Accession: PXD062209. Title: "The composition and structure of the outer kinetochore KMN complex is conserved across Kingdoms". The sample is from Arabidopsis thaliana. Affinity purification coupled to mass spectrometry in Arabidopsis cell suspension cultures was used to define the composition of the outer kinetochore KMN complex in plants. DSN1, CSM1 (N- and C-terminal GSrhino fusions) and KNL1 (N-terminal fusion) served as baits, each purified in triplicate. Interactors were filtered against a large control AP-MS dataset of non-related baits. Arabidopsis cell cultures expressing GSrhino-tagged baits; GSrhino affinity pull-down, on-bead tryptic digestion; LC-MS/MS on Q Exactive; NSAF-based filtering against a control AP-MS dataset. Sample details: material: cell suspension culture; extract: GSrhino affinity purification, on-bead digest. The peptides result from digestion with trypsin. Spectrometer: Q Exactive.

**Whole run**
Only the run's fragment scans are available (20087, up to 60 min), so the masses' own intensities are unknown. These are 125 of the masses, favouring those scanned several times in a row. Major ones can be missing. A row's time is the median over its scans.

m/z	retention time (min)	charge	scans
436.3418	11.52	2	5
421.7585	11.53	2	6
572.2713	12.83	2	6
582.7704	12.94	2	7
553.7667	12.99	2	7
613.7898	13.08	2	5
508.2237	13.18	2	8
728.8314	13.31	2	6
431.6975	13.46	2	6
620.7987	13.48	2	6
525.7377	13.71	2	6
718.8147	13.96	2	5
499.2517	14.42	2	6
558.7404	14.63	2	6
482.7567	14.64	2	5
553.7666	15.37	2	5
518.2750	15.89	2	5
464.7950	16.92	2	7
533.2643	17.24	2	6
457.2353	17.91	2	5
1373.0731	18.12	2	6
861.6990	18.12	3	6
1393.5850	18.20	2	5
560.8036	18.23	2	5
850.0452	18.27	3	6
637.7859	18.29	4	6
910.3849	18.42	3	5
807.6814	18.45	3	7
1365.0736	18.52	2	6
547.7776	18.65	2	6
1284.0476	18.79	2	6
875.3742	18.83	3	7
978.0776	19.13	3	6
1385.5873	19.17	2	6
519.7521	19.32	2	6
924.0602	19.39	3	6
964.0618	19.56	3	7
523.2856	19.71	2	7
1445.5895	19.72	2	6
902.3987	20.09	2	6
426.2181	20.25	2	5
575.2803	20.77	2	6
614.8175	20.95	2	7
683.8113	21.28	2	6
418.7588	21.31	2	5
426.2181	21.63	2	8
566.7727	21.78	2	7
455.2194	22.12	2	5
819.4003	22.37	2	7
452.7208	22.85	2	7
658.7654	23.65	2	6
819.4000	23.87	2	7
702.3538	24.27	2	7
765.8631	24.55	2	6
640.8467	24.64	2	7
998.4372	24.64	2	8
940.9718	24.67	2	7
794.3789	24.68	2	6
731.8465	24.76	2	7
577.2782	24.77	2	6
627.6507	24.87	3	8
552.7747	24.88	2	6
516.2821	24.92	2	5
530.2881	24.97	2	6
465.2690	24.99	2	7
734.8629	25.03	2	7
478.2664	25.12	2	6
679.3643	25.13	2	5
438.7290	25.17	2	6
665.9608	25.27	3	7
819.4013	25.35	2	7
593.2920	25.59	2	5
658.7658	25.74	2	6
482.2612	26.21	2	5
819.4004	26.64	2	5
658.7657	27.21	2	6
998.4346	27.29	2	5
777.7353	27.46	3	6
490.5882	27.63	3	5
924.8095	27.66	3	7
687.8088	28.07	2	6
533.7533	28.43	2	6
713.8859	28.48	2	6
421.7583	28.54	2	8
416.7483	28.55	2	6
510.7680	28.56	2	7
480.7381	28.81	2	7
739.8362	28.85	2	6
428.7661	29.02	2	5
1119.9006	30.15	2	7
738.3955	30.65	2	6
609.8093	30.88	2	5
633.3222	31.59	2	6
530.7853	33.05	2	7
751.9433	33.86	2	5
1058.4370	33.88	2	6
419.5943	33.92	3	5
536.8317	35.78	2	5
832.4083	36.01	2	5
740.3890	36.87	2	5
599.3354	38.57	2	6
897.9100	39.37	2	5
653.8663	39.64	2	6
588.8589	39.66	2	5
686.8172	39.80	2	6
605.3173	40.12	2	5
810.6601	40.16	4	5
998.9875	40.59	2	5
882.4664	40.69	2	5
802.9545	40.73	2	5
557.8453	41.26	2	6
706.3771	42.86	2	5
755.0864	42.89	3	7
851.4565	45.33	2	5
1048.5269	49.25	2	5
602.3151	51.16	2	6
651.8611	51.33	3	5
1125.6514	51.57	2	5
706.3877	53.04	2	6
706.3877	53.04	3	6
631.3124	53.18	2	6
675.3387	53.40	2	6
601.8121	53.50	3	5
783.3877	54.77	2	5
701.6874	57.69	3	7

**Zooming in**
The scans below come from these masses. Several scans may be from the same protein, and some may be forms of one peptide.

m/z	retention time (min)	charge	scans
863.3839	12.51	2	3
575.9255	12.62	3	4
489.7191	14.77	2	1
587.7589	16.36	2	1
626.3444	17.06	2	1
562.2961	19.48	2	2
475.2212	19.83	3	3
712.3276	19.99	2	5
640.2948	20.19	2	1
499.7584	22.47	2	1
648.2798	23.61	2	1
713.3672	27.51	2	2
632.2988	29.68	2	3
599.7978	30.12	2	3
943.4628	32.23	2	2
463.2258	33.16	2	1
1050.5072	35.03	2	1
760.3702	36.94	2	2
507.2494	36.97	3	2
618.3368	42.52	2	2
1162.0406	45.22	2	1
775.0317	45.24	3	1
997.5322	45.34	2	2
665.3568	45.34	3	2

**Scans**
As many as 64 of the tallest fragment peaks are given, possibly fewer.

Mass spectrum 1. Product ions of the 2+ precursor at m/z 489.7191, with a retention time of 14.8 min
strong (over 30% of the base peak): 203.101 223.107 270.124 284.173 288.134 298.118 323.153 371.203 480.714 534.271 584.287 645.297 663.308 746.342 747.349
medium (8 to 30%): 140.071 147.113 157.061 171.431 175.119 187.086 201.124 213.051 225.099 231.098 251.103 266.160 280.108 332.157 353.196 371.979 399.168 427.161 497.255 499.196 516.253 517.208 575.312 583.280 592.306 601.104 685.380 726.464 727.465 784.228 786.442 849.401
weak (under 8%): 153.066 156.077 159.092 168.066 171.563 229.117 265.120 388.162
Ion assignments:
147.113,y1 +K
284.173,y2 +H
371.203,y3 +S
534.271,y4 +Y
663.308,y5 +E
332.157,y5++
849.401,y6 +W
266.160,y2-H2O
353.196,y3-H2O
516.253,y4-H2O
645.297,y5-H2O
323.153,y5-H2O++
298.118,b2-H2O
427.161,b3-H2O
288.134,a2
480.714,parent-H2O++
223.107,internal YS-CO
225.099,internal SH
251.103,internal YS
388.162,internal YSH
517.208,internal EYSH
159.092,imm(W)
What it could be:
#1 EWEYSHK (99%)
From: Splicing factor Cactin (CTN, F4I2J8)

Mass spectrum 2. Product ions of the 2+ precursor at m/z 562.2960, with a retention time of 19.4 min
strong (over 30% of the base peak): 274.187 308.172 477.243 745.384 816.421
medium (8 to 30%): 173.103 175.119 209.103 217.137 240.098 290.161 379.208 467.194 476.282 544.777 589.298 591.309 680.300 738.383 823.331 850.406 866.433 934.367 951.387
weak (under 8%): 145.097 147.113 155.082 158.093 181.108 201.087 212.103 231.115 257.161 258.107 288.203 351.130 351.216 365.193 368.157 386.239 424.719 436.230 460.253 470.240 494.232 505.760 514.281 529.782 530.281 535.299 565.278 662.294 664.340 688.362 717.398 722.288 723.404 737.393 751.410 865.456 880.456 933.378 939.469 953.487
Ion assignments:
175.119,y1 +R
274.187,y2 +V
460.253,y4 +AD
589.298,y5 +E
688.362,y6 +V
745.384,y7 +G
816.421,y8 +A
953.487,y9 +H
477.243,y9++
308.172,b3 +GLH
379.208,b4 +A
436.230,b5 +G
535.299,b6 +V
664.340,b7 +E
850.406,b9 +AD
158.093,y1-NH3
257.161,y2-NH3
290.161,b3-H2O
351.216,a4
181.108,internal HA-CO
201.087,internal EA
209.103,internal HA
365.193,internal HAGV
What it could be:
#1 GLHAGVEADVR (99%)
From: Splicing factor Cactin (CTN, F4I2J8)

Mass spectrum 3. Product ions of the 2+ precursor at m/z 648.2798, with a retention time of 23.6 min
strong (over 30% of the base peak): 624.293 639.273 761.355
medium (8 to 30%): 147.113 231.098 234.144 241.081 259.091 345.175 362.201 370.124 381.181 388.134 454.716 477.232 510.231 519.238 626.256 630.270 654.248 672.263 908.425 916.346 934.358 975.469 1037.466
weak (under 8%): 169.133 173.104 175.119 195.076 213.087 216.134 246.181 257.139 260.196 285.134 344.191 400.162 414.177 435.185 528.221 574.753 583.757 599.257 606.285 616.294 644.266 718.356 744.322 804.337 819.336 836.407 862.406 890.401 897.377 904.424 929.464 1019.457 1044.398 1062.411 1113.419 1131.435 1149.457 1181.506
Ion assignments:
147.113,y1 +K
234.144,y2 +S
362.201,y3 +Q
477.232,y4 +D
624.293,y5 +F
761.355,y6 +H
381.181,y6++
908.425,y7 +F
454.716,y7++
1037.466,y8 +E
519.238,y8++
583.757,y9++ +E
259.091,b2 +EE
388.134,b3 +E
672.263,b5 +FH
819.336,b6 +F
934.358,b7 +D
1062.411,b8 +Q
1149.457,b9 +S
216.134,y2-H2O
344.191,y3-H2O
345.175,y3-NH3
606.285,y5-H2O
744.322,y6-NH3
890.401,y7-H2O
1019.457,y8-H2O
510.231,y8-H2O++
574.753,y9-H2O++
241.081,b2-H2O
370.124,b3-H2O
654.248,b5-H2O
916.346,b7-H2O
1044.398,b8-H2O
1131.435,b9-H2O
231.098,a2
644.266,a5
639.273,parent-H2O++
257.139,internal FH-CO
285.134,internal FH
400.162,internal HFD
414.177,internal EFH
528.221,internal HFDQ
What it could be:
#1 EEEFHFDQSK (99%)
From: Splicing factor Cactin (CTN, F4I2J8)

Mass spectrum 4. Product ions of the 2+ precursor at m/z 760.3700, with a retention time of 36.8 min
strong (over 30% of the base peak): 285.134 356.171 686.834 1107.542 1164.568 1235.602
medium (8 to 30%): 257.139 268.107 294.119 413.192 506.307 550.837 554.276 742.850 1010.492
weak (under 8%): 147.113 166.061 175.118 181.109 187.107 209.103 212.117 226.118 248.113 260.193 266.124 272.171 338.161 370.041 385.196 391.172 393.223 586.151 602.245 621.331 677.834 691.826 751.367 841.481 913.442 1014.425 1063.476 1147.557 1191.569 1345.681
Ion assignments:
175.118,y1 +R
393.223,y3 +AF
506.307,y4 +I
621.331,y5 +D
913.442,y7 +YE
1010.492,y8 +P
1107.542,y9 +P
554.276,y9++
1164.568,y10 +G
1235.602,y11 +A
686.834,y12++ +H
285.134,b2 +FH
356.171,b3 +A
413.192,b4 +G
1014.425,b9
677.834,y12-H2O++
338.161,b3-H2O
257.139,a2
385.196,a4
751.367,parent-H2O++
181.109,internal HA-CO
209.103,internal HA
226.118,internal AGP
266.124,internal HAG
602.245,internal PPYED
What it could be:
#1 FHAGPPYEDIAFR (99%)
From: Splicing factor Cactin (CTN, F4I2J8)

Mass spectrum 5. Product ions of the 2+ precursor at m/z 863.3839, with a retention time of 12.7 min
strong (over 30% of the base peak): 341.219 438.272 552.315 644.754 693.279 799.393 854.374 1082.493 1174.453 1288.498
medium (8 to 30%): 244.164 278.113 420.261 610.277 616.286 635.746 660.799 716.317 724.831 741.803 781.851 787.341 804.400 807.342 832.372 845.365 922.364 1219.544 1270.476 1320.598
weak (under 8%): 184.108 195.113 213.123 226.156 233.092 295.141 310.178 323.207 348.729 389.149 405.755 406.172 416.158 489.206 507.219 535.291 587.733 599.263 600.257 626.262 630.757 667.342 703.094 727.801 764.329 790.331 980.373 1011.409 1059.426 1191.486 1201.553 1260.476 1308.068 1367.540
Ion assignments:
244.164,y2 +PK
341.219,y3 +P
438.272,y4 +P
552.315,y5 +N
667.342,y6 +D
804.400,y7 +H
1082.493,y9 +YD
1219.544,y10 +H
610.277,y10++
1320.598,y11 +T
660.799,y11++
724.831,y12++ +Q
781.851,y13++ +N
278.113,b2 +YN
406.172,b3 +Q
507.219,b4 +T
807.342,b6 +HY
922.364,b7 +D
1059.426,b8 +H
1174.453,b9 +D
587.733,b9++
1288.498,b10 +N
644.754,b10++
693.279,b11++ +P
741.803,b12++ +P
790.331,b13++ +P
226.156,y2-H2O
323.207,y3-H2O
420.261,y4-H2O
535.291,y5-NH3
716.317,y12-NH3++
389.149,b3-NH3
489.206,b4-H2O
626.262,b5-H2O
1270.476,b10-H2O
635.746,b10-H2O++
1367.540,b11-H2O
854.374,parent-H2O++
195.113,internal PP
416.158,internal HYD
What it could be:
#1 YNQTHYDHDNPPPK (99%)
From: Splicing factor Cactin (CTN, F4I2J8)

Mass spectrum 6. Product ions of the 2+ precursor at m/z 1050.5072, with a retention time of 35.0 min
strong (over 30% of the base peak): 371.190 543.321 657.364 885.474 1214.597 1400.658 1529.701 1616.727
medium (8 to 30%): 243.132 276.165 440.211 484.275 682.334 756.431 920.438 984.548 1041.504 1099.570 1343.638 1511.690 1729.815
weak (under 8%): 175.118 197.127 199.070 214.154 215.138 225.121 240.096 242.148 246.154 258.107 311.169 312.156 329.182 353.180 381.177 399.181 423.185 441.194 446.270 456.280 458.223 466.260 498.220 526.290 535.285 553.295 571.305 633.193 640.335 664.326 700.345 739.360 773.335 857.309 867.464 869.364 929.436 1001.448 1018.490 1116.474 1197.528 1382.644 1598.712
Ion assignments:
175.118,y1 +R
276.165,y2 +T
446.270,y4 +GL
543.321,y5 +P
657.364,y6 +N
756.431,y7 +V
885.474,y8 +E
984.548,y9 +V
1099.570,y10 +D
1214.597,y11 +D
1343.638,y12 +E
1400.658,y13 +G
1529.701,y14 +E
1616.727,y15 +S
1729.815,y16 +L
929.436,y17++ +Q
243.132,b2 +LE
371.190,b3 +Q
484.275,b4 +L
571.305,b5 +S
700.345,b6 +E
526.290,y5-NH3
640.335,y6-NH3
867.464,y8-H2O
1382.644,y13-H2O
1511.690,y14-H2O
1598.712,y15-H2O
920.438,y17-H2O++
225.121,b2-H2O
353.180,b3-H2O
466.260,b4-H2O
553.295,b5-H2O
682.334,b6-H2O
739.360,b7-H2O
1197.528,b11-H2O
215.138,a2
456.280,a4
1041.504,parent-H2O++
214.154,internal QL-CO
240.096,internal EQ-H2O
242.148,internal QL
258.107,internal EQ
311.169,internal VNP
329.182,internal QLS
440.211,internal EVNP
458.223,internal EQLS
What it could be:
#1 LEQLSEGEDDVEVNPGLTR (99%)
From: Splicing factor Cactin (CTN, F4I2J8)

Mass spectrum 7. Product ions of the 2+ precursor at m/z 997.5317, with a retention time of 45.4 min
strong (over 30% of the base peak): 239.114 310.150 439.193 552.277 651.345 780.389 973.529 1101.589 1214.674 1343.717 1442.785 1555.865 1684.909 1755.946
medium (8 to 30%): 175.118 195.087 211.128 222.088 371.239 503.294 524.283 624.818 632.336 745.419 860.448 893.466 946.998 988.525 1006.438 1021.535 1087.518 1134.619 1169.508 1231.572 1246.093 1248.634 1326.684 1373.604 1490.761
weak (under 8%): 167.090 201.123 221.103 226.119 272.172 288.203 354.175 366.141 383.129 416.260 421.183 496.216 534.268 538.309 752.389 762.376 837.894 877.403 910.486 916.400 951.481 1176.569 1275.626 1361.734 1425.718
Ion assignments:
175.118,y1 +R
288.203,y2 +L
416.260,y3 +Q
503.294,y4 +S
632.336,y5 +E
745.419,y6 +I
860.448,y7 +D
973.529,y8 +L
1101.589,y9 +Q
1214.674,y10 +L
1343.717,y11 +E
1442.785,y12 +V
1555.865,y13 +L
1684.909,y14 +E
1755.946,y15 +A
946.998,y16++ +H
239.114,b2 +TH
310.150,b3 +A
439.193,b4 +E
552.277,b5 +L
651.345,b6 +V
780.389,b7 +E
893.466,b8 +L
1021.535,b9 +Q
1134.619,b10 +L
1326.684,y11-NH3
221.103,b2-H2O
421.183,b4-H2O
534.268,b5-H2O
762.376,b7-H2O
524.283,a5
752.389,a7
988.525,parent-H2O++
What it could be:
#1 THAELVELQLDIESQLR (99%)
From: Splicing factor Cactin (CTN, F4I2J8)

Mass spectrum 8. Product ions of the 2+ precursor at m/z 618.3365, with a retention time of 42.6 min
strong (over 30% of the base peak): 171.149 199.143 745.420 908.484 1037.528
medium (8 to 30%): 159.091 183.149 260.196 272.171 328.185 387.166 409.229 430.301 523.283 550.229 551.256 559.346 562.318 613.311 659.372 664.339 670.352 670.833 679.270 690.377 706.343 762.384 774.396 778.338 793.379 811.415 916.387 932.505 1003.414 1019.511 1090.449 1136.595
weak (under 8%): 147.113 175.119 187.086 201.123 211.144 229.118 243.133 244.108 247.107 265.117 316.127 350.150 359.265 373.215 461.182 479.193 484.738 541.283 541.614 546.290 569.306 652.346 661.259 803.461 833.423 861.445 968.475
Ion assignments:
147.113,y1 +K
260.196,y2 +L
359.265,y3 +V
430.301,y4 +A
559.346,y5 +E
745.420,y6 +W
373.215,y6++
908.484,y7 +Y
1037.528,y8 +E
1136.595,y9 +V
199.143,b2 +VV
328.185,b3 +E
1019.511,y8-H2O
171.149,a2
201.123,internal VE-CO
229.118,internal VE
316.127,internal WE
350.150,internal YW
387.166,internal WEA
461.182,internal EYW-H2O
479.193,internal EYW
550.229,internal YWEA
159.091,imm(W)
What it could be:
#1 VVEYWEAVLK (99%)
From: Splicing factor Cactin (CTN, F4I2J8)

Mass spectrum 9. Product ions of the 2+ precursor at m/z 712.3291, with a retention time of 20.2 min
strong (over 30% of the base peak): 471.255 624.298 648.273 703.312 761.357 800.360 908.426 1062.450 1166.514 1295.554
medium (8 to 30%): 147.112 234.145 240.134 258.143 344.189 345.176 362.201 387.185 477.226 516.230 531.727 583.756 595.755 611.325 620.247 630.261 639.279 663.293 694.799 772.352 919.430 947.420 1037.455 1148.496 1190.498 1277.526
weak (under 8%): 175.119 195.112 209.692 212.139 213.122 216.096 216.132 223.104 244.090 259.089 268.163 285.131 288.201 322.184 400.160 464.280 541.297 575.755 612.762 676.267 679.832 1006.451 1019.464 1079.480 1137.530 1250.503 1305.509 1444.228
Relative to scan 3, this peptide measures about 128.10 Da heavier. Shared peaks include that scan's y2, y3, y4, y5, y6, y7, y8 and y9++. Shifted by that mass: scan 3's b2 to 387.185 (b3 here), b3 to 516.230 (b4 here), b5 to 800.360 (b6 here), b6 to 947.420 (b7 here), b7 to 1062.450 (b8 here).
Ion assignments:
147.112,y1 +K
234.145,y2 +S
362.201,y3 +Q
477.226,y4 +D
624.298,y5 +F
761.357,y6 +H
908.426,y7 +F
1037.455,y8 +E
1166.514,y9 +E
583.756,y9++
1295.554,y10 +E
648.273,y10++
258.143,b2 +KE
387.185,b3 +E
516.230,b4 +E
663.293,b5 +F
800.360,b6 +H
947.420,b7 +F
1062.450,b8 +D
531.727,b8++
1190.498,b9 +Q
595.755,b9++
1277.526,b10 +S
639.279,b10++
216.132,y2-H2O
344.189,y3-H2O
345.176,y3-NH3
1019.464,y8-H2O
1148.496,y9-H2O
240.134,b2-H2O
630.261,b10-H2O++
919.430,a7
703.312,parent-H2O++
216.096,internal QS
244.090,internal DQ
259.089,internal EE
285.131,internal FH
400.160,internal HFD
What it could be:
#1 KEEEFHFDQSK (99%)
From: Splicing factor Cactin (CTN, F4I2J8)

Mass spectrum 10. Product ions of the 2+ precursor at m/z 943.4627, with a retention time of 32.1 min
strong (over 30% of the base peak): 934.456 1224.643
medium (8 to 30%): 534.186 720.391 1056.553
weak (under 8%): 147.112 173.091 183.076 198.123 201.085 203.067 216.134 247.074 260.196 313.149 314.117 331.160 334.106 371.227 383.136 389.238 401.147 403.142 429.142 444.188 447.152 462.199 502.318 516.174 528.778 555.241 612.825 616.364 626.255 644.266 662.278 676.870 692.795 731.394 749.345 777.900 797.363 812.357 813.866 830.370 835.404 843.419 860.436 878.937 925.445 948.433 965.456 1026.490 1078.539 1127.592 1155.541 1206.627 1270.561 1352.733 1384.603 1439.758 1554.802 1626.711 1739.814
Ion assignments:
147.112,y1 +K
260.196,y2 +L
389.238,y3 +E
502.318,y4 +L
616.364,y5 +N
731.394,y6 +D
860.436,y7 +E
1056.553,y9 +PV
528.778,y9++
1127.592,y10 +A
1224.643,y11 +P
612.825,y11++
1352.733,y12 +K
676.870,y12++
1439.758,y13 +S
720.391,y13++
1554.802,y14 +D
777.900,y14++
843.419,y15++ +M
878.937,y16++ +A
201.085,b2 +EA
447.152,b4 +MD
534.186,b5 +S
662.278,b6 +K
830.370,b8 +PA
1026.490,b10 +PV
1155.541,b11 +E
1270.561,b12 +D
1384.603,b13 +N
692.795,b13++
749.345,b14++ +L
1626.711,b15 +E
813.866,b15++
1739.814,b16 +L
371.227,y3-H2O
1206.627,y11-H2O
183.076,b2-H2O
314.117,b3-H2O
429.142,b4-H2O
516.174,b5-H2O
644.266,b6-H2O
812.357,b8-H2O
173.091,a2
934.456,parent-H2O++
198.123,internal SK-H2O
203.067,internal DS
216.134,internal SK
247.074,internal MD
313.149,internal DSK-H2O
331.160,internal DSK
334.106,internal MDS
462.199,internal MDSK
555.241,internal PVEDN
What it could be:
#1 EAMDSKPAPVEDNLELK (99%)
From: Splicing factor Cactin (CTN, F4I2J8)

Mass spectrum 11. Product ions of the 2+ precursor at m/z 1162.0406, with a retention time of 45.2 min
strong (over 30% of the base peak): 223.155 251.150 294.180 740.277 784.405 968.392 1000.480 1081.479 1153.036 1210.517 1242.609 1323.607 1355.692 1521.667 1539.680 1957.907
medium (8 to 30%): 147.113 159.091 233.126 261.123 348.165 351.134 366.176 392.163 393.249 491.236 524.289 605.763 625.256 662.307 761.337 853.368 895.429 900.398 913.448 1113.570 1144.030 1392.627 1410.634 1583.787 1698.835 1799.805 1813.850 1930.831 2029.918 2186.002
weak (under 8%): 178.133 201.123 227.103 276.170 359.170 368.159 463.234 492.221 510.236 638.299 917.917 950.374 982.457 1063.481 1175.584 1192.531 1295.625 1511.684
Ion assignments:
147.113,y1 +K
294.180,y2 +F
393.249,y3 +V
524.289,y4 +M
784.405,y6 +PY
913.448,y7 +E
1000.480,y8 +S
1113.570,y9 +L
1242.609,y10 +E
1355.692,y11 +I
1583.787,y13 +LD
1698.835,y14 +D
1813.850,y15 +D
1957.907,y17 +GS
2186.002,y19 +LD
251.150,b2 +HL
366.176,b3 +D
510.236,b5 +GS
625.256,b6 +D
740.277,b7 +D
853.368,b8 +L
968.392,b9 +D
1081.479,b10 +I
1210.517,b11 +E
605.763,b11++
1323.607,b12 +L
662.307,b12++
1410.634,b13 +S
1539.680,b14 +E
1799.805,b16 +PY
900.398,b16++
1930.831,b17 +M
2029.918,b18 +V
276.170,y2-H2O
895.429,y7-H2O
348.165,b3-H2O
492.221,b5-H2O
950.374,b9-H2O
1392.627,b13-H2O
1521.667,b14-H2O
761.337,b14-H2O++
223.155,a2
1511.684,a14
1153.036,parent-H2O++
201.123,internal LS
227.103,internal EP
233.126,internal PY-CO
261.123,internal PY
392.163,internal PYM
638.299,internal PYMVF
What it could be:
#1 HLDGSDDLDIELSEPYMVFK (99%)
From: Splicing factor Cactin (CTN, F4I2J8)

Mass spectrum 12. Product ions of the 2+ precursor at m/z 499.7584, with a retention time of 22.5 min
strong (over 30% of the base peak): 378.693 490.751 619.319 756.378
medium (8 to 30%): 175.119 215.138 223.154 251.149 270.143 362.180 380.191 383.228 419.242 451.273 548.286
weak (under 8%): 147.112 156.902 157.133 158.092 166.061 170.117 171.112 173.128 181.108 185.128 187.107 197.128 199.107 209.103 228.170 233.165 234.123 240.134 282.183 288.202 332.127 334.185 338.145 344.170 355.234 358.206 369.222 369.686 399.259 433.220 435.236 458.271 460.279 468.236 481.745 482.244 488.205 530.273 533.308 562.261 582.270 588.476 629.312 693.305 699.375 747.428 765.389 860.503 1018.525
Ion assignments:
175.119,y1 +R
288.202,y2 +L
419.242,y3 +M
548.286,y4 +E
619.319,y5 +A
756.378,y6 +H
378.693,y6++
435.236,y7++ +I
380.191,b3 +EIH
158.092,y1-NH3
530.273,y4-H2O
369.686,y6-H2O++
362.180,b3-H2O
433.220,b4-H2O
562.261,b5-H2O
693.305,b6-H2O
215.138,a2
490.751,parent-H2O++
181.108,internal HA-CO
209.103,internal HA
223.154,internal IH-CO
251.149,internal IH
332.127,internal AEM
338.145,internal HAE
What it could be:
#1 EIHAEMLR (99%)
From: Splicing factor Cactin (CTN, F4I2J8)

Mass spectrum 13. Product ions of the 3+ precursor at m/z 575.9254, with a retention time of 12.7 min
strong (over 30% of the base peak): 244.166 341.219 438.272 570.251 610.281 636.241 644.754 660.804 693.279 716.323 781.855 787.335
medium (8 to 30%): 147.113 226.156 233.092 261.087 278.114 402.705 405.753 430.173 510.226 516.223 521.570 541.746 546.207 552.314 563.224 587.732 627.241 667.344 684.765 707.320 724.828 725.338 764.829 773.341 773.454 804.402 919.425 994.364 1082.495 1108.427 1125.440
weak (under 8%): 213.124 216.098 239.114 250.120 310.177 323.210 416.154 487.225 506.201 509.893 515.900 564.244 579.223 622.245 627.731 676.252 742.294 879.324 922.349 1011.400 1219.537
Same neutral mass as scan 5, at another charge and at about the same time. Recurring here: that scan's y5, y6, y7, y9, y10++, y11++, y12++ and y13++.
Ion assignments:
147.113,y1 +K
244.166,y2 +P
341.219,y3 +P
438.272,y4 +P
552.314,y5 +N
667.344,y6 +D
804.402,y7 +H
402.705,y7++
919.425,y8 +D
1082.495,y9 +Y
541.746,y9++
610.281,y10++ +H
660.804,y11++ +T
724.828,y12++ +Q
781.855,y13++ +N
521.570,y13+++
278.114,b2 +YN
587.732,b9++
644.754,b10++ +N
693.279,b11++ +P
226.156,y2-H2O
323.210,y3-H2O
716.323,y12-NH3++
773.341,y13-NH3++
261.087,b2-NH3
579.223,b9-NH3++
636.241,b10-NH3++
684.765,b11-NH3++
250.120,a2
570.251,parent-NH3+++
239.114,internal TH
416.154,internal HYD
What it could be:
#1 YNQTHYDHDNPPPK (99%)
From: Splicing factor Cactin (CTN, F4I2J8)

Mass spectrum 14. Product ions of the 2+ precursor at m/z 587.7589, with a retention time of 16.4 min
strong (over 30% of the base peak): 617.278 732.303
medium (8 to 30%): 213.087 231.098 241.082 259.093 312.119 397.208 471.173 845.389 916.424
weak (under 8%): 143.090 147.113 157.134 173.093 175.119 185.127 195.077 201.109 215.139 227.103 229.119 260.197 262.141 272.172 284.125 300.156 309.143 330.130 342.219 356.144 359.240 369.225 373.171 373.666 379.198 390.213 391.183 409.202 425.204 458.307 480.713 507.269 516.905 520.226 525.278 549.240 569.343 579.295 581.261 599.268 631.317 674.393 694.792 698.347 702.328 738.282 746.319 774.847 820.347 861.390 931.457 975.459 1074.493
Ion assignments:
147.113,y1 +K
262.141,y2 +D
391.183,y3 +E
520.226,y4 +E
617.278,y5 +P
309.143,y5++
732.303,y6 +D
845.389,y7 +I
916.424,y8 +A
259.093,b2 +EE
330.130,b3 +A
373.171,y3-H2O
599.268,y5-H2O
241.082,b2-H2O
312.119,b3-H2O
425.204,b4-H2O
231.098,a2
157.134,internal AI-CO
185.127,internal AI
213.087,internal DP
227.103,internal PE
229.119,internal ID
300.156,internal AID
356.144,internal PEE
397.208,internal AIDP
471.173,internal DPEE
What it could be:
#1 EEAIDPEEDK (99%)
From: Splicing factor Cactin (CTN, F4I2J8)

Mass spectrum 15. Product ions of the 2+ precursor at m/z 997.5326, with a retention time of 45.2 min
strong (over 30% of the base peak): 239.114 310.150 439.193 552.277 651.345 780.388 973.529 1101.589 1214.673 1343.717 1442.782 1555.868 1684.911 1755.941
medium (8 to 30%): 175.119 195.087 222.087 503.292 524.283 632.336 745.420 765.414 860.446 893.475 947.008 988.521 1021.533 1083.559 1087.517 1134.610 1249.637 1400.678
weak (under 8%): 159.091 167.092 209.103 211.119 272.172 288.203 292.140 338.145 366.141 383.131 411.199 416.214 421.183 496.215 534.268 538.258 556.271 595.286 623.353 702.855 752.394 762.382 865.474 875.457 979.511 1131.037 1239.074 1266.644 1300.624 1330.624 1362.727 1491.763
Same precursor as scan 7 and at about the same time. Shared peaks include that scan's y9, y10, y11, y12, y13, y14, y15 and y16++.
Ion assignments:
175.119,y1 +R
288.203,y2 +L
503.292,y4 +SQ
632.336,y5 +E
745.420,y6 +I
860.446,y7 +D
973.529,y8 +L
1101.589,y9 +Q
1214.673,y10 +L
1343.717,y11 +E
1442.782,y12 +V
1555.868,y13 +L
1684.911,y14 +E
1755.941,y15 +A
947.008,y16++ +H
239.114,b2 +TH
310.150,b3 +A
439.193,b4 +E
552.277,b5 +L
651.345,b6 +V
780.388,b7 +E
893.475,b8 +L
1021.533,b9 +Q
1134.610,b10 +L
1249.637,b11 +D
1362.727,b12 +I
1491.763,b13 +E
292.140,b3-H2O
421.183,b4-H2O
534.268,b5-H2O
762.382,b7-H2O
875.457,b8-H2O
211.119,a2
411.199,a4
524.283,a5
623.353,a6
752.394,a7
865.474,a8
988.521,parent-H2O++
209.103,internal HA
338.145,internal HAE
What it could be:
#1 THAELVELQLDIESQLR (99%)
From: Splicing factor Cactin (CTN, F4I2J8)

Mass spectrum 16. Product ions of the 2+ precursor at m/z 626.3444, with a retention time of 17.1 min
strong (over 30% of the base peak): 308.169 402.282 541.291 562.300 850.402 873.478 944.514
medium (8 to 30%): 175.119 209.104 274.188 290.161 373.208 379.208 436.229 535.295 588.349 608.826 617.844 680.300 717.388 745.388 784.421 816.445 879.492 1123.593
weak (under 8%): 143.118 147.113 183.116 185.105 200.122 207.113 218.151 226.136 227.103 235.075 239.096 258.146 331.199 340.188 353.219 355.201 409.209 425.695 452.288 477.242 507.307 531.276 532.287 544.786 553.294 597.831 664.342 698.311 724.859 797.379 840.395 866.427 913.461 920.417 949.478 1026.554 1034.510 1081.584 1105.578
Against scan 2, the neutral mass is about 128.10 Da heavier. Shared peaks include scan 2's b3, b4, b5, b6, b7 and b9. Moved by the same mass: scan 2's y2 to 402.282 (y3 here), y4 to 588.349 (y5 here), y5 to 717.388 (y6 here), y6 to 816.445 (y7 here), y7 to 873.478 (y8 here).
Ion assignments:
147.113,y1 +K
402.282,y3 +VR
588.349,y5 +AD
717.388,y6 +E
816.445,y7 +V
873.478,y8 +G
944.514,y9 +A
1081.584,y10 +H
541.291,y10++
597.831,y11++ +L
308.169,b3 +GLH
379.208,b4 +A
436.229,b5 +G
535.295,b6 +V
664.342,b7 +E
850.402,b9 +AD
949.478,b10 +V
1105.578,b11 +R
553.294,b11++
532.287,y10-H2O++
290.161,b3-H2O
544.786,b11-NH3++
143.118,a2
507.307,a6
209.104,internal HA
What it could be:
#1 GLHAGVEADVRK (99%)
From: Splicing factor Cactin (CTN, F4I2J8)

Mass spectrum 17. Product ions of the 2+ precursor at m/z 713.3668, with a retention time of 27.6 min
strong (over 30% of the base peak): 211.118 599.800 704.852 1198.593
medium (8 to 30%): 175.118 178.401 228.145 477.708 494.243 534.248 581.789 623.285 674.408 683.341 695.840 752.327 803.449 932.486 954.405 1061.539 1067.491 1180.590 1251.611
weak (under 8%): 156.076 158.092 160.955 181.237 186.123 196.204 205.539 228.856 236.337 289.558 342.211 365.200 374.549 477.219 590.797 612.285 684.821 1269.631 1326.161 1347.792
Ion assignments:
175.118,y1 +R
674.408,y6
803.449,y7 +E
932.486,y8 +E
1061.539,y9 +E
1198.593,y10 +H
599.800,y10++
228.145,b2 +AR
365.200,b3 +H
494.243,b4 +E
623.285,b5 +E
752.327,b6 +E
954.405,b8 +MA
477.708,b8++
1067.491,b9 +L
534.248,b9++
1180.590,b10 +L
590.797,b10++
1251.611,b11 +A
158.092,y1-NH3
342.211,y3-NH3
211.118,b2-NH3
477.219,b4-NH3
581.789,b10-H2O++
704.852,parent-NH3++
What it could be:
#1 ARHEEEMALLAR (99%)
From: Splicing factor Cactin (CTN, F4I2J8)

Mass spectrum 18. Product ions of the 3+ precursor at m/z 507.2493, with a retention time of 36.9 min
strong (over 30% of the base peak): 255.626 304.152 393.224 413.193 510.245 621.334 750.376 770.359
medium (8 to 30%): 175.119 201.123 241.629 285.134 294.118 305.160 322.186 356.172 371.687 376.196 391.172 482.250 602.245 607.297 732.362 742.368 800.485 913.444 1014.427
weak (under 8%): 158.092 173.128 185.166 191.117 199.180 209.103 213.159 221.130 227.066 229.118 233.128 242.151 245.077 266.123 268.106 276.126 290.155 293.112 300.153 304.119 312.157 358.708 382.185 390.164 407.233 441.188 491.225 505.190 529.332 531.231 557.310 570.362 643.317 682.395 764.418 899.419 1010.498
Same neutral mass as scan 4, at another charge and at about the same time. Shared peaks include that scan's b3, b4, b9, y1, y3, y5, y7 and y8.
Ion assignments:
175.119,y1 +R
322.186,y2 +F
393.224,y3 +A
621.334,y5 +DI
750.376,y6 +E
913.444,y7 +Y
1010.498,y8 +P
285.134,b2 +FH
356.172,b3 +A
413.193,b4 +G
510.245,b5 +P
255.626,b5++
607.297,b6 +P
304.152,b6++
770.359,b7 +Y
1014.427,b9 +ED
158.092,y1-NH3
305.160,y2-NH3
376.196,y3-NH3
732.362,y6-H2O
482.250,a5
742.368,a7
201.123,internal DI-CO
209.103,internal HA
227.066,internal ED-H2O
229.118,internal DI
245.077,internal ED
266.123,internal HAG
293.112,internal YE
300.153,internal DIA
390.164,internal PYE
505.190,internal PYED
602.245,internal PPYED
What it could be:
#1 FHAGPPYEDIAFR (99%)
From: Splicing factor Cactin (CTN, F4I2J8)

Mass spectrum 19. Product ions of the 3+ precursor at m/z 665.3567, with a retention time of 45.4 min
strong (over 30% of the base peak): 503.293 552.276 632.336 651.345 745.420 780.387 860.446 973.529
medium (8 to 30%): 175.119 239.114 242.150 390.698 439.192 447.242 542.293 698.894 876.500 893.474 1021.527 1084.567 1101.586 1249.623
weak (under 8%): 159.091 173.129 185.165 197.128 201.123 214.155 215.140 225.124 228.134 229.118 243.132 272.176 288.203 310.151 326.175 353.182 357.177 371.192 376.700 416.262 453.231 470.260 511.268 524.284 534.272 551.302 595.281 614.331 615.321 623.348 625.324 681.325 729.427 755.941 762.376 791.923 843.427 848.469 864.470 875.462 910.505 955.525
Same neutral mass as scan 7, at another charge and at about the same time. The peaks in common include that scan's y2, y3, y4, y5, y6, y7, y8 and y9.
Ion assignments:
175.119,y1 +R
288.203,y2 +L
416.262,y3 +Q
503.293,y4 +S
632.336,y5 +E
745.420,y6 +I
860.446,y7 +D
973.529,y8 +L
1101.586,y9 +Q
551.302,y9++
239.114,b2 +TH
310.151,b3 +A
439.192,b4 +E
552.276,b5 +L
651.345,b6 +V
326.175,b6++
780.387,b7 +E
390.698,b7++
893.474,b8 +L
447.242,b8++
1021.527,b9 +Q
511.268,b9++
625.324,b11++ +LD
843.427,y7-NH3
955.525,y8-H2O
1084.567,y9-NH3
542.293,y9-H2O++
762.376,b7-H2O
875.462,b8-H2O
524.284,a5
623.348,a6
201.123,internal VE-CO
214.155,internal LQ-CO
215.140,internal EL-CO
225.124,internal EL-H2O
229.118,internal VE
242.150,internal LQ
243.132,internal EL
353.182,internal ELQ-H2O
357.177,internal QLD
371.192,internal ELQ
470.260,internal VELQ
What it could be:
#1 THAELVELQLDIESQLR (99%)
From: Splicing factor Cactin (CTN, F4I2J8)

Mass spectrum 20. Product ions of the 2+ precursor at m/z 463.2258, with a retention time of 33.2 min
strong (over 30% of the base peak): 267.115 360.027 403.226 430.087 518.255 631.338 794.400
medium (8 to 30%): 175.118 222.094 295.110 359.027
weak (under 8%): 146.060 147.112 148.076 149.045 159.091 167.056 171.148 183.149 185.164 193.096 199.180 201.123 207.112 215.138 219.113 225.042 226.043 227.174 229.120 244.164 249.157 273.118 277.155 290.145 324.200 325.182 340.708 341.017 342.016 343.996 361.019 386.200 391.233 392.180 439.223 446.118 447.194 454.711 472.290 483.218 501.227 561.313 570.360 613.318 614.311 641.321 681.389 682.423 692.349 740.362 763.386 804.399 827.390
Ion assignments:
175.118,y1 +R
290.145,y2 +D
403.226,y3 +L
518.255,y4 +D
631.338,y5 +L
794.400,y6 +Y
295.110,b2 +MY
273.118,y2-NH3
386.200,y3-NH3
501.227,y4-NH3
614.311,y5-NH3
267.115,a2
454.711,parent-NH3++
249.157,internal YL-CO
277.155,internal YL
392.180,internal YLD
What it could be:
#1 MYLDLDR (99%)
From: Splicing factor Cactin (CTN, F4I2J8)

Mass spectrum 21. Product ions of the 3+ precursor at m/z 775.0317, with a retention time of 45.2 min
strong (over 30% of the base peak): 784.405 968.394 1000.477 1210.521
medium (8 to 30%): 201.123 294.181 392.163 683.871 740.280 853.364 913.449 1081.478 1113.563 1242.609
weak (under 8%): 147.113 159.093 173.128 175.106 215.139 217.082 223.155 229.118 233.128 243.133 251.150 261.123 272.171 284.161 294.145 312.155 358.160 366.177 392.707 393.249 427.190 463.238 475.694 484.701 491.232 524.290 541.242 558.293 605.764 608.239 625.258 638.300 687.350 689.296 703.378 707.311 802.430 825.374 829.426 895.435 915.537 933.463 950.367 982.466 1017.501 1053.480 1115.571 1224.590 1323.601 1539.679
Same neutral mass as scan 11, at another charge and at about the same time. Recurring here: that scan's y2, y3, y4, y6, y7, y8, y9 and y10.
Ion assignments:
147.113,y1 +K
294.181,y2 +F
393.249,y3 +V
524.290,y4 +M
687.350,y5 +Y
784.405,y6 +P
392.707,y6++
913.449,y7 +E
1000.477,y8 +S
1113.563,y9 +L
1242.609,y10 +E
251.150,b2 +HL
366.177,b3 +D
625.258,b6 +GSD
740.280,b7 +D
853.364,b8 +L
427.190,b8++
968.394,b9 +D
484.701,b9++
1081.478,b10 +I
541.242,b10++
1210.521,b11 +E
605.764,b11++
1323.601,b12 +L
1539.679,b14 +SE
895.435,y7-H2O
982.466,y8-H2O
1224.590,y10-H2O
475.694,b9-H2O++
223.155,a2
825.374,a8
1053.480,a10
173.128,internal LS-CO
201.123,internal LS
215.139,internal IE-CO
217.082,internal SE
229.118,internal LD
233.128,internal PY-CO
243.133,internal IE
261.123,internal PY
358.160,internal DIE
392.163,internal PYM
491.232,internal PYMV
638.300,internal PYMVF
What it could be:
#1 HLDGSDDLDIELSEPYMVFK (99%)
From: Splicing factor Cactin (CTN, F4I2J8)

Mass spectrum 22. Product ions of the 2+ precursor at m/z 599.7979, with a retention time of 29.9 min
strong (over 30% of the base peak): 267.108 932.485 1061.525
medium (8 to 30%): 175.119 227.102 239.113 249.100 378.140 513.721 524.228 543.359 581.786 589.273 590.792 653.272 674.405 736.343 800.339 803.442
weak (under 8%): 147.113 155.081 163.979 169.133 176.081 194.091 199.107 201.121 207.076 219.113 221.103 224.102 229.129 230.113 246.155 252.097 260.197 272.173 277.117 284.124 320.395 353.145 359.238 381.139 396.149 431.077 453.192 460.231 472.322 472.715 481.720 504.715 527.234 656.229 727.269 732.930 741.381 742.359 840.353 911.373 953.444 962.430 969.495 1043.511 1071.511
Compared with scan 17, this peptide measures about 227.14 Da lighter. Recurring here: that scan's y1, y6, y7, y8 and y9. Moved by the same mass: that scan's b4 to 267.108 (b2 here), b5 to 396.149 (b3 here), b8 to 727.269 (b6 here), b9 to 840.353 (b7 here), b10 to 953.444 (b8 here).
Ion assignments:
175.119,y1 +R
246.155,y2 +A
359.238,y3 +L
472.322,y4 +L
543.359,y5 +A
674.405,y6 +M
803.442,y7 +E
932.485,y8 +E
1061.525,y9 +E
267.108,b2 +HE
396.149,b3 +E
656.229,b5 +EM
727.269,b6 +A
840.353,b7 +L
953.444,b8 +L
229.129,y2-NH3
1043.511,y9-H2O
249.100,b2-H2O
378.140,b3-H2O
239.113,a2
590.792,parent-H2O++
What it could be:
#1 HEEEMALLAR (99%)
From: Splicing factor Cactin (CTN, F4I2J8)

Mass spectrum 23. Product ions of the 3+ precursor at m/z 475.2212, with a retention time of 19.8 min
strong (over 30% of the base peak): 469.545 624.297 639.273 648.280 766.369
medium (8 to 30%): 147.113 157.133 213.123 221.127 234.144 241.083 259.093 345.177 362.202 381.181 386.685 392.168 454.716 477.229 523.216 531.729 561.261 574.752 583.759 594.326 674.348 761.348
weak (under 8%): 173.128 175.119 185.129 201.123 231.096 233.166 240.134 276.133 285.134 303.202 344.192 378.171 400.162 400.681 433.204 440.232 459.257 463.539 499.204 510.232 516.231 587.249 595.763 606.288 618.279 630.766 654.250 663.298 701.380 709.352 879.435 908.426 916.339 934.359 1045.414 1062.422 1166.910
The same neutral mass as scan 9, at another charge and at about the same time. Shared peaks include that scan's y1, y2, y3, y4, y5, y7, y9++ and y10++.
Ion assignments:
147.113,y1 +K
234.144,y2 +S
362.202,y3 +Q
477.229,y4 +D
624.297,y5 +F
381.181,y6++ +H
908.426,y7 +F
454.716,y7++
583.759,y9++ +EE
648.280,y10++ +E
516.231,b4
663.298,b5 +F
400.681,b6++ +H
531.729,b8++ +FD
595.763,b9++ +Q
639.273,b10++ +S
344.192,y3-H2O
345.177,y3-NH3
606.288,y5-H2O
510.232,y8-H2O++
574.752,y9-H2O++
240.134,b2-H2O
499.204,b4-NH3
392.168,b6-NH3++
1045.414,b8-NH3
523.216,b8-NH3++
587.249,b9-NH3++
630.766,b10-NH3++
469.545,parent-NH3+++
231.096,internal EE-CO
241.083,internal EE-H2O
259.093,internal EE
285.134,internal FH
400.162,internal HFD
What it could be:
#1 KEEEFHFDQSK (99%)
From: Splicing factor Cactin (CTN, F4I2J8)
Likely interfering peptide: ALGDYQGVK (2+), giving b2 185.129, y3 303.202, y5 594.326, y6 709.352, y7 766.369

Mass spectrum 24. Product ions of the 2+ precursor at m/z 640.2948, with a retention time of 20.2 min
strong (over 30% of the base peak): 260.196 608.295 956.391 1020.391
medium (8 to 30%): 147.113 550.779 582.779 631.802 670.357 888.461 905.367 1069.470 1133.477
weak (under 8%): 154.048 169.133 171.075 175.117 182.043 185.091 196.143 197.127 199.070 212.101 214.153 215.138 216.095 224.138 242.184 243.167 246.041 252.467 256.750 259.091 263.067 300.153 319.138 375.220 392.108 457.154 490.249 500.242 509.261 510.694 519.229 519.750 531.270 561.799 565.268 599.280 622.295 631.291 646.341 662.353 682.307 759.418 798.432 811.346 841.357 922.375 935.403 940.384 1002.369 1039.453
Ion assignments:
147.113,y1 +K
260.196,y2 +I
375.220,y3 +D
490.249,y4 +D
646.341,y5 +R
759.418,y6 +L
888.461,y7 +E
509.261,y8++ +E
582.779,y9++ +M[+15.9949]
263.067,b2 +DM[+15.9949]
392.108,b3 +E
905.367,b7
1020.391,b8 +D
510.694,b8++
1133.477,b9 +I
242.184,y2-H2O
243.167,y2-NH3
550.779,y9-CH4SO++
199.070,b2-CH4SO
457.154,b4-CH4SO
956.391,b8-CH4SO
1002.369,b8-H2O
1069.470,b9-CH4SO
608.295,parent-CH4SO++
631.291,parent-H2O++
259.091,internal EE
500.242,internal LRDD
What it could be:
#1 DM[+15.9949]EELRDDIK (99%)
From: Splicing factor Cactin (CTN, F4I2J8)

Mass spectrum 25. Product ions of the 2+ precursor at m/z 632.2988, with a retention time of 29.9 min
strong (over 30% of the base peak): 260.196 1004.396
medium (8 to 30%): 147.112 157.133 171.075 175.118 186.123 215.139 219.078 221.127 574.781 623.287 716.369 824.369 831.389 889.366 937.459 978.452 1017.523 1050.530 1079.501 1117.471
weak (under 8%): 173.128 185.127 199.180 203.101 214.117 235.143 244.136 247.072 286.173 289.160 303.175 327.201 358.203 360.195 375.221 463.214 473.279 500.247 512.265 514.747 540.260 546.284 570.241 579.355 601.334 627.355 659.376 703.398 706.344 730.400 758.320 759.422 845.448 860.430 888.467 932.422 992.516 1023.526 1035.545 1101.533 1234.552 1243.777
Relative to scan 24, the neutral mass is about 15.99 Da lighter. The peaks in common include scan 24's y1, y2, y3, y6 and y7. Shifted by that mass, divided by the ion's charge: that scan's b2 to 247.072, b7 to 889.366, b8 to 1004.396, b9 to 1117.471, y9++ to 574.781.
Ion assignments:
147.112,y1 +K
260.196,y2 +I
375.221,y3 +D
759.422,y6 +LRD
888.467,y7 +E
1017.523,y8 +E
574.781,y9++ +M
247.072,b2 +DM
889.366,b7
1004.396,b8 +D
1117.471,b9 +I
358.203,y3-NH3
500.247,y8-H2O++
219.078,a2
623.287,parent-H2O++
What it could be:
#1 DMEELRDDIK (99%)
From: Splicing factor Cactin (CTN, F4I2J8)

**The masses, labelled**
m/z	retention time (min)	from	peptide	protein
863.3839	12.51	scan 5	YNQTHYDHDNPPPK	CTN
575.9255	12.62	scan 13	YNQTHYDHDNPPPK	CTN
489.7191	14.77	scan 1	EWEYSHK	CTN
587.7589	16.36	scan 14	EEAIDPEEDK	CTN
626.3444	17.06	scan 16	GLHAGVEADVRK	CTN
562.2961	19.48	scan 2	GLHAGVEADVR	CTN
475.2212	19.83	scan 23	KEEEFHFDQSK	CTN
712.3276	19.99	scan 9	KEEEFHFDQSK	CTN
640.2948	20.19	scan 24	DM[+15.9949]EELRDDIK	CTN
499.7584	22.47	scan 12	EIHAEMLR	CTN
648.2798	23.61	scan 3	EEEFHFDQSK	CTN
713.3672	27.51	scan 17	ARHEEEMALLAR	CTN
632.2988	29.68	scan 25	DMEELRDDIK	CTN
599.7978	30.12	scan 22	HEEEMALLAR	CTN
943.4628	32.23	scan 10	EAMDSKPAPVEDNLELK	CTN
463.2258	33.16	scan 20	MYLDLDR	CTN
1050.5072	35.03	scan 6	LEQLSEGEDDVEVNPGLTR	CTN
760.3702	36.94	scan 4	FHAGPPYEDIAFR	CTN
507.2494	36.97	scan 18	FHAGPPYEDIAFR	CTN
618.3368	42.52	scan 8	VVEYWEAVLK	CTN
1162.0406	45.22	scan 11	HLDGSDDLDIELSEPYMVFK	CTN
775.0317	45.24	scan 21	HLDGSDDLDIELSEPYMVFK	CTN
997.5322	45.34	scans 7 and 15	THAELVELQLDIESQLR	CTN
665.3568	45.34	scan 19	THAELVELQLDIESQLR	CTN

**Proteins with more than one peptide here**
- Scans 1, 2, 3, 4, 5, 6, 7, 8, 9, 10, 11, 12, 13, 14, 15, 16, 17, 18, 19, 20, 21, 22, 23, 24 and 25: 18 peptides of Splicing factor Cactin (CTN, F4I2J8). These scans cover residues 183-194, 207-217, 238-257, 307-323, 372-383, 389-405, 411-420, 433-440, 446-464, 517-526, 546-562, 616-629, 668-680 and 685-691 of its 716 residues.